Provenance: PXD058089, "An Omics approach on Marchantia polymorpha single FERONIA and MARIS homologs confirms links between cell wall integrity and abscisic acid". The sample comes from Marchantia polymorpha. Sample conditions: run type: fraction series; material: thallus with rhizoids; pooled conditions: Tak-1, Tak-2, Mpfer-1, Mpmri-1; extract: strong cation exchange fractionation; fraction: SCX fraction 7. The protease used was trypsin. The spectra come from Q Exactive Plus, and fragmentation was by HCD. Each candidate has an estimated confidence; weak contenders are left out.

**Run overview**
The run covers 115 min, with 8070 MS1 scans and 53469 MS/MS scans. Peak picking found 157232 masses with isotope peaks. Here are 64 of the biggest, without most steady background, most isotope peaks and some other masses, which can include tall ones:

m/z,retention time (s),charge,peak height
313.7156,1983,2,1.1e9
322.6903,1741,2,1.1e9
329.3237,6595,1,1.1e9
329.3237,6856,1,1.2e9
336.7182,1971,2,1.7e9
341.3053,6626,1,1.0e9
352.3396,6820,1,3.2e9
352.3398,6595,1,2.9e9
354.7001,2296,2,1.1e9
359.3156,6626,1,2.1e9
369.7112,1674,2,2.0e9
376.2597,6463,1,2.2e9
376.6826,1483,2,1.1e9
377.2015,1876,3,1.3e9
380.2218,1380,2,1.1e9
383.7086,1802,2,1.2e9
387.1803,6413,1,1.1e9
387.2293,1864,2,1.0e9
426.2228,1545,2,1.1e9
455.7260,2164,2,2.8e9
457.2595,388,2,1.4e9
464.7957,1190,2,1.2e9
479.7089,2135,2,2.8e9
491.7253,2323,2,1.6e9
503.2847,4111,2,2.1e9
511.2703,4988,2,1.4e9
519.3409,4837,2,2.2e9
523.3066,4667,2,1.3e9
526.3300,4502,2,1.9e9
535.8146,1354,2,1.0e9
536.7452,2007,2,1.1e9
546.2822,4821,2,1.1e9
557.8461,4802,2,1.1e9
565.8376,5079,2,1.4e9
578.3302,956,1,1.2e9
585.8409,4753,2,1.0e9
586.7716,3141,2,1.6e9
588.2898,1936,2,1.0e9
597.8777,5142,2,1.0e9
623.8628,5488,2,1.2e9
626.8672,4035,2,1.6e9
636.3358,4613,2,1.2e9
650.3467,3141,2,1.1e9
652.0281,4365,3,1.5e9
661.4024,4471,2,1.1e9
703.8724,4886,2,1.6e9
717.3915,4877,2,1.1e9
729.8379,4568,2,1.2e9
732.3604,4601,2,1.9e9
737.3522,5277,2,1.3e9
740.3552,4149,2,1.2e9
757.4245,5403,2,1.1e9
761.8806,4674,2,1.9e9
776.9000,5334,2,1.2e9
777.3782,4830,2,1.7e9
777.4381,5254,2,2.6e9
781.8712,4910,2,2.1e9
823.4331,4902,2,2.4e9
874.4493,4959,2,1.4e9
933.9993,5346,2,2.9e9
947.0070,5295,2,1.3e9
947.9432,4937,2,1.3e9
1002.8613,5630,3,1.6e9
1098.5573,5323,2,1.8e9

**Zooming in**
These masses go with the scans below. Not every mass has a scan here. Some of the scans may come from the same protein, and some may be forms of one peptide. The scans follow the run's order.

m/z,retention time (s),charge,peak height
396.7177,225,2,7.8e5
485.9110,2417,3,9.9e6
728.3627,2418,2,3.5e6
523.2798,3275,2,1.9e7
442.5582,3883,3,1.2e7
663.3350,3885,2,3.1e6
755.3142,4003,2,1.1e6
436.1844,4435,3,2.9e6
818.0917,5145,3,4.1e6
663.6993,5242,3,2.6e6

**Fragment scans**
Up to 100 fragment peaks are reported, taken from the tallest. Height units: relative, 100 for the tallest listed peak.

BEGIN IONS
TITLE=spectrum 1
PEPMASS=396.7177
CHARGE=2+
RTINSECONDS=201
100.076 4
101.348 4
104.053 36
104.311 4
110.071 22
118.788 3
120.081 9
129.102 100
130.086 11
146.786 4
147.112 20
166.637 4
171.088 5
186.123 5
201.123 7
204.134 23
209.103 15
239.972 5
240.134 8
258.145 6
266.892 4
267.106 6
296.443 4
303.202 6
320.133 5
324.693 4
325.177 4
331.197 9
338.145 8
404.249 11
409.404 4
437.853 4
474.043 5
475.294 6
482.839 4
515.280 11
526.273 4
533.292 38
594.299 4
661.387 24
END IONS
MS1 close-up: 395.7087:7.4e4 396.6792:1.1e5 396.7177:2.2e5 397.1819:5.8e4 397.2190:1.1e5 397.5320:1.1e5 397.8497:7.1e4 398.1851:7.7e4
Leading candidate: MKETVGK - almost certain, 99%
Source protein: Uncharacterized protein (MARPO_0012s0185, A0A2R6XJG1)
Peak assignments: imm M 104.053, y1-H2O 129.102, y1-NH3 130.086, y1 147.112, y2-H2O 186.123, internal TV 201.123, y2 204.134, y5-H2O++ 258.145, y3 303.202, y6++ 331.197, y4 404.249, y5-H2O 515.280, y5 533.292, y6 661.387

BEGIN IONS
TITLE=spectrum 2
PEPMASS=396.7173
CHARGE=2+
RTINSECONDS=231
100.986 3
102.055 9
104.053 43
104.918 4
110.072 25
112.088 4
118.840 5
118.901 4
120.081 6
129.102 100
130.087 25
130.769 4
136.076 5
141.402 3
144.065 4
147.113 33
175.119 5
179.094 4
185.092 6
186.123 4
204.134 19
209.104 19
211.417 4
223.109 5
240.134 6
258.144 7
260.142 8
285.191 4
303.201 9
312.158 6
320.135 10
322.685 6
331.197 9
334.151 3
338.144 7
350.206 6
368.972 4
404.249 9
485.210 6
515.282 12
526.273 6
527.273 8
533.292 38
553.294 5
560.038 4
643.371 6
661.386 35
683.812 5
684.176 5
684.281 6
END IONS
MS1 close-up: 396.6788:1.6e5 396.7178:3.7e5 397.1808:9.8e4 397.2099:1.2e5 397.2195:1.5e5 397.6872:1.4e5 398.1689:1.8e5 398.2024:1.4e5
Same precursor as scan 1. The peaks in common include scan 1's y1, y2, y3, y4, y5, y6 and y6++.
Leading candidate: MKETVGK - almost certain, 99%
Source protein: Uncharacterized protein (MARPO_0012s0185, A0A2R6XJG1)
Peak assignments: imm E 102.055, imm M 104.053, y1-H2O 129.102, y1-NH3 130.087, y1 147.113, y2-H2O 186.123, y2 204.134, y5-H2O++ 258.144, b2 260.142, y3-H2O 285.191, y3 303.201, y6-NH3++ 322.685, y6++ 331.197, y4 404.249, y5-H2O 515.282, y5 533.292, y6-H2O 643.371, y6 661.386

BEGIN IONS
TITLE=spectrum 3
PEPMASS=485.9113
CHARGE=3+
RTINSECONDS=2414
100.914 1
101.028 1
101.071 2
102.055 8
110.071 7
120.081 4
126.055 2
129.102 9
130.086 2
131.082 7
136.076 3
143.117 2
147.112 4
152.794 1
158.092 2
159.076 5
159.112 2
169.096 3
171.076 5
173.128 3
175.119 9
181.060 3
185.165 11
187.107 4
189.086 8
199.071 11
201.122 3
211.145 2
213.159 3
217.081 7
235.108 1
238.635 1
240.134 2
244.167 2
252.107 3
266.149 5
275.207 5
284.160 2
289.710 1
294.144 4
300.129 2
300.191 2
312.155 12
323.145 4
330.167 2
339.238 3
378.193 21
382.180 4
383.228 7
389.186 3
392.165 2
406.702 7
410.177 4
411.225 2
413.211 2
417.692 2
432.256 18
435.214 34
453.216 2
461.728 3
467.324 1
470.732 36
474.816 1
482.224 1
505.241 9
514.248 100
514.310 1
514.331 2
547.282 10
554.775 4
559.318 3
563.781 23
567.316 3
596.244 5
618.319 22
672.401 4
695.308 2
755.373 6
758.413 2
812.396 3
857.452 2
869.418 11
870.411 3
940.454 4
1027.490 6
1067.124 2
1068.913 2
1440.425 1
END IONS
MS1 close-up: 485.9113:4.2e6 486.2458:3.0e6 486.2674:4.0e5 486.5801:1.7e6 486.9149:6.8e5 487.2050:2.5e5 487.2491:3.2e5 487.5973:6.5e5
Leading candidate: ESLVSAGGHADSGLR - almost certain, 99%
Source protein: Uncharacterized protein (AXG93_1162s1140, A0A176WQ40)
Peak assignments: a1 102.055, imm H 110.071, internal SA-CO 131.082, y1-NH3 158.092, internal SA 159.076, internal VS-CO 159.112, internal VS-H2O 169.096, internal SL-CO 173.128, y1 175.119, internal LV-CO 185.165, internal VS 187.107, a2 189.086, b2-H2O 199.071, internal SL 201.122, internal LV 213.159, b2 217.081, internal GGH 252.107, internal SLV 300.191, b3-H2O 312.155, internal AGGH 323.145, b3 330.167, y7++ 378.193, y8++ 406.702, b4-H2O 411.225, y4 432.256, y9++ 435.214, y10-H2O++ 461.728, y10++ 470.732, y11-H2O++ 505.241, y11++ 514.248, y5 547.282, y12-H2O++ 554.775, y12++ 563.781, y6 618.319, y7 755.373, y8 812.396, y9 869.418, y10 940.454, y11 1027.490

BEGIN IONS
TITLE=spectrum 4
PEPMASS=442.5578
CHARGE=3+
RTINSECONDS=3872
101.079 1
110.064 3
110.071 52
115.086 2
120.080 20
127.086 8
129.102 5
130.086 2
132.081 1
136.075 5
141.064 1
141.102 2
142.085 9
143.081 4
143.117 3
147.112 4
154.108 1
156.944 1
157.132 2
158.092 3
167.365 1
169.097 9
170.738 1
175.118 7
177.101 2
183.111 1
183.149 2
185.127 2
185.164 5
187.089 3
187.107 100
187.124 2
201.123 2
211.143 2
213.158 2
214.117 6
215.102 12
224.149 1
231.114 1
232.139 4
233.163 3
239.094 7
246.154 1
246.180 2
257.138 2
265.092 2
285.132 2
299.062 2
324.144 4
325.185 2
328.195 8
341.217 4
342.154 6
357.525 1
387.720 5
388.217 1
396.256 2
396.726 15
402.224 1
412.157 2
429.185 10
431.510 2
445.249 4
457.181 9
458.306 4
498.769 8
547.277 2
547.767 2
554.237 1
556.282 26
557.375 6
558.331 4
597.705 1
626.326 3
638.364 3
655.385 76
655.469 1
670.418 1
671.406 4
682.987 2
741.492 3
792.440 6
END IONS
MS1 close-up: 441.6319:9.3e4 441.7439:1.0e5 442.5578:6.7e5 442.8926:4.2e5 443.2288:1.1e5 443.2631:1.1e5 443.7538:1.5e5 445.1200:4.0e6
Leading candidate: DVDGFHPLNVGR - almost certain, 99%
Source protein: Uncharacterized protein (MARPO_0012s0185, A0A2R6XJG1)
Peak assignments: imm H 110.071, imm F 120.080, y1-NH3 158.092, y1 175.118, internal PL-CO 183.149, a2 187.107, internal PL 211.143, internal NV 214.117, b2 215.102, y2 232.139, internal FH-CO 257.138, internal FH 285.132, internal PLN 325.185, y6++ 328.195, internal GFH 342.154, y7++ 396.726, y4 445.249, internal DGFH 457.181, y9++ 498.769, y10-H2O++ 547.277, b10++ 547.767, y10++ 556.282, y5 558.331, y6-NH3 638.364, y6 655.385, y7 792.440

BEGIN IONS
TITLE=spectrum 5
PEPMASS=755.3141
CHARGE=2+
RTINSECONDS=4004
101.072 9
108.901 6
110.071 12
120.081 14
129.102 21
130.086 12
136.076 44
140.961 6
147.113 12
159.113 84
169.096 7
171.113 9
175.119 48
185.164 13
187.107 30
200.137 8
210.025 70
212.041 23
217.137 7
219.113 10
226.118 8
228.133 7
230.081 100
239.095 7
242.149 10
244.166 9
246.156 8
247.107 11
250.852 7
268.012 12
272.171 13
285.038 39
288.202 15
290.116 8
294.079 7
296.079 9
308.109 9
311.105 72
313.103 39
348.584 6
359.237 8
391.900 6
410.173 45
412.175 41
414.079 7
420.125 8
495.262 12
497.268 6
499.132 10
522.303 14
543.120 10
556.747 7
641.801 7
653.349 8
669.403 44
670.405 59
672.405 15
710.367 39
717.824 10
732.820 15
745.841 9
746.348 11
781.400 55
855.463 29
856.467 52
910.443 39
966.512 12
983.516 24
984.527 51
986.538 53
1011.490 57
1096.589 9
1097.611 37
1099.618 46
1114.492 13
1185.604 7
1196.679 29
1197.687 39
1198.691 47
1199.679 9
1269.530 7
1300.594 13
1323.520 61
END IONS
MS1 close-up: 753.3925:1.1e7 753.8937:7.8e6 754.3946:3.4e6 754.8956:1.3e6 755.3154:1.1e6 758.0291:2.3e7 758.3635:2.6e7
Leading candidate: no peptide assigned

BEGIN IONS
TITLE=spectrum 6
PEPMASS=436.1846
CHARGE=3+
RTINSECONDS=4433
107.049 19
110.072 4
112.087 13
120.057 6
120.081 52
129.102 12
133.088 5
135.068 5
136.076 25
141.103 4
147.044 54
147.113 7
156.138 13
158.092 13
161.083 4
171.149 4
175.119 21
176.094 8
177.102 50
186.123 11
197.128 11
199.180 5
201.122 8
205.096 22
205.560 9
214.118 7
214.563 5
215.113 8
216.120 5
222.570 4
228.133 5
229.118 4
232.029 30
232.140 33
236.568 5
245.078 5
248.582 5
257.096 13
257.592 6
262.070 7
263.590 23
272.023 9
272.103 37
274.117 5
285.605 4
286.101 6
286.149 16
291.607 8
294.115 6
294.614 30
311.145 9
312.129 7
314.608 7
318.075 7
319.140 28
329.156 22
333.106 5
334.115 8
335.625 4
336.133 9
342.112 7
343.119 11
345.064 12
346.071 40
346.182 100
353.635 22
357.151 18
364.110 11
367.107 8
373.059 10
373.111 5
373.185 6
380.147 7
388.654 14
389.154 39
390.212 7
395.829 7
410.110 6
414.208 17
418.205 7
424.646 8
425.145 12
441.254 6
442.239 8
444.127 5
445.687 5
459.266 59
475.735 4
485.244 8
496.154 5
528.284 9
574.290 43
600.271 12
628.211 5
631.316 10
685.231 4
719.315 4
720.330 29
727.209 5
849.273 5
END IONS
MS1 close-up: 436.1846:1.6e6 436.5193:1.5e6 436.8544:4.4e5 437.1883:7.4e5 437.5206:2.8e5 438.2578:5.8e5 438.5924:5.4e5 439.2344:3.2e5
Leading candidate: unknown

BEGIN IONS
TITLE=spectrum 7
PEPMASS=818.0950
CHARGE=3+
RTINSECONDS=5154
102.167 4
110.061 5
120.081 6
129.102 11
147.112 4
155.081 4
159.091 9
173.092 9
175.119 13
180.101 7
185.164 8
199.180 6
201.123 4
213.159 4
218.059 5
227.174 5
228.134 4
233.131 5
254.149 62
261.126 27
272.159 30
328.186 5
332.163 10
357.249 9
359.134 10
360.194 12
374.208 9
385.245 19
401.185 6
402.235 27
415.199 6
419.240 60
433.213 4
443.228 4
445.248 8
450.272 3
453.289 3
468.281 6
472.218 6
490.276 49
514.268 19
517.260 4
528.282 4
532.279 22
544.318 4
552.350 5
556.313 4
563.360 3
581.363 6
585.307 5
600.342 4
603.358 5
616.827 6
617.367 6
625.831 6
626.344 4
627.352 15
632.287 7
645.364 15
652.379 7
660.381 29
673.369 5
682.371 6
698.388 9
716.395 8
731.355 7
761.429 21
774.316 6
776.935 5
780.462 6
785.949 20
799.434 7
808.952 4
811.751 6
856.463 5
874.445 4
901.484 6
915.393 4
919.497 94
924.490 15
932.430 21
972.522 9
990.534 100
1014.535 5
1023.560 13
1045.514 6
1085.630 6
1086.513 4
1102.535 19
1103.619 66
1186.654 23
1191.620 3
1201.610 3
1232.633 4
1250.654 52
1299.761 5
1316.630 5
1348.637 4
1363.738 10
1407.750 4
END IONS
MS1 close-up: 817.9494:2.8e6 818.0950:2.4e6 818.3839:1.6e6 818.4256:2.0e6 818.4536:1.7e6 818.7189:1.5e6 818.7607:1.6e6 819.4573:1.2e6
Leading candidate: GDWIKPGAVVIDVGINSVDDPSAK - highly likely, 90%
Source protein: Uncharacterized protein (MARPO_0012s0185, A0A2R6XJG1)
Peak assignments: y1-H2O 129.102, y1 147.112, imm W 159.091, y2-NH3 201.123, b3 359.134, y8-NH3++ 401.185, y4 402.235, b4 472.218, y5 517.260, b12++ 626.344, y6 632.287, y7 731.355, b9 924.490, y9 932.430, b10 1023.560, y10 1045.514, y11 1102.535, y12 1201.610, y13 1316.630, b14 1407.750
Likely interfering peptide: ATVIM(ox)LATGTGIAPFR, charge 2, m/z 817.95; its peaks: b2 173.092, y1 175.119, b3 272.159, b4 385.245, y3 419.240, y4 490.276, b5 532.279, y5 603.358, b6 645.364, y6 660.381, b7 716.395, y7 761.429, y9 919.497, y10 990.534, y11 1103.619, y12 1250.654, y13 1363.738

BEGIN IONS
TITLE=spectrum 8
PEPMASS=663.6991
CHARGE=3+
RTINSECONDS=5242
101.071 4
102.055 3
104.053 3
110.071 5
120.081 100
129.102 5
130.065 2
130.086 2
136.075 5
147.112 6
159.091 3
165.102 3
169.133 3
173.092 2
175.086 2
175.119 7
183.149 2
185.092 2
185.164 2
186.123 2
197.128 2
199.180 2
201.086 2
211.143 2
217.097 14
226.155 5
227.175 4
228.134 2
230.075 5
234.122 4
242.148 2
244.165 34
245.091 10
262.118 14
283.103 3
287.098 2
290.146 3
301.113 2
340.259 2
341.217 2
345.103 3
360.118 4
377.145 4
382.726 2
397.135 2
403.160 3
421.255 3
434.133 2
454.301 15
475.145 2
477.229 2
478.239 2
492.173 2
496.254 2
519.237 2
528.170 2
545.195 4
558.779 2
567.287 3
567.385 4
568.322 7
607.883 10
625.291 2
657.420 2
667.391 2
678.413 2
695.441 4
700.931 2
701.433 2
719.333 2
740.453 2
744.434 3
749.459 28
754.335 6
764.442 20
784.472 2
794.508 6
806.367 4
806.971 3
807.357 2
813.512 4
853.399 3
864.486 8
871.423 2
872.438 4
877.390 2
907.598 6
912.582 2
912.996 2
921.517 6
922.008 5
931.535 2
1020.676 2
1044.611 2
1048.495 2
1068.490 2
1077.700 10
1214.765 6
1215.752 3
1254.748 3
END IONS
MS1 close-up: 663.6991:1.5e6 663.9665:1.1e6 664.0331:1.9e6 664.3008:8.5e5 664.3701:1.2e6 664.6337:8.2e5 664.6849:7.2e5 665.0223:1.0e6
Leading candidate: FNDDPSVHGILVQLPLPK - almost certain, 99%
Source protein: Uncharacterized protein (MARPO_0012s0185, A0A2R6XJG1)
Peak assignments: imm Q 101.071, imm H 110.071, imm F 120.081, y1-H2O 129.102, y1-NH3 130.086, y1 147.112, internal LP-CO 183.149, internal PS 185.092, internal IL-CO 199.180, internal LP 211.143, y2-H2O 226.155, internal IL 227.175, internal VQ 228.134, internal ND 230.075, a2 234.122, internal QL 242.148, y2 244.165, b2-NH3 245.091, b2 262.118, internal LVQ 341.217, internal NDD 345.103, b3-NH3 360.118, b3 377.145, internal HGIL 421.255, y4 454.301, b4-NH3 475.145, internal PSVHG 478.239, b4 492.173, y5 567.385, y11++ 607.883, y12++ 657.420, y6-NH3 678.413, y6 695.441, y13++ 700.931, y13++ 13C 701.433, y14-H2O++ 740.453, y14++ 749.459, y7 794.508, y15++ 806.971, y16++ 864.486, y8 907.598, b17-H2O++ 912.996, y17++ 921.517, y9 1020.676, y10 1077.700, y11 1214.765

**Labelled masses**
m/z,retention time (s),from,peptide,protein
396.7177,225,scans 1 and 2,MKETVGK,Uncharacterized protein (A0A2R6XJG1)
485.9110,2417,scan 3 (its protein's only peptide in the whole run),ESLVSAGGHADSGLR,Uncharacterized protein (A0A176WQ40) (rests on one peptide)
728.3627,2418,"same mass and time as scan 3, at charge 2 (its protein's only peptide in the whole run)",ESLVSAGGHADSGLR,Uncharacterized protein (A0A176WQ40) (rests on one peptide)
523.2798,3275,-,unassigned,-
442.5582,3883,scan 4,DVDGFHPLNVGR,Uncharacterized protein (A0A2R6XJG1)
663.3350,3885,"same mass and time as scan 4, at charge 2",DVDGFHPLNVGR,Uncharacterized protein (A0A2R6XJG1)
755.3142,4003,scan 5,unassigned,-
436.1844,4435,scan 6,unassigned,-
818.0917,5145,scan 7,GDWIKPGAVVIDVGINSVDDPSAK,Uncharacterized protein (A0A2R6XJG1)
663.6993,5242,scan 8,FNDDPSVHGILVQLPLPK,Uncharacterized protein (A0A2R6XJG1)

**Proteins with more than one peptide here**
- Scans 1, 2, 4, 7 and 8: 4 peptides of Uncharacterized protein (MARPO_0012s0185, A0A2R6XJG1). These scans cover residues 132-138, 192-209, 225-236 and 326-349 of its 399 residues.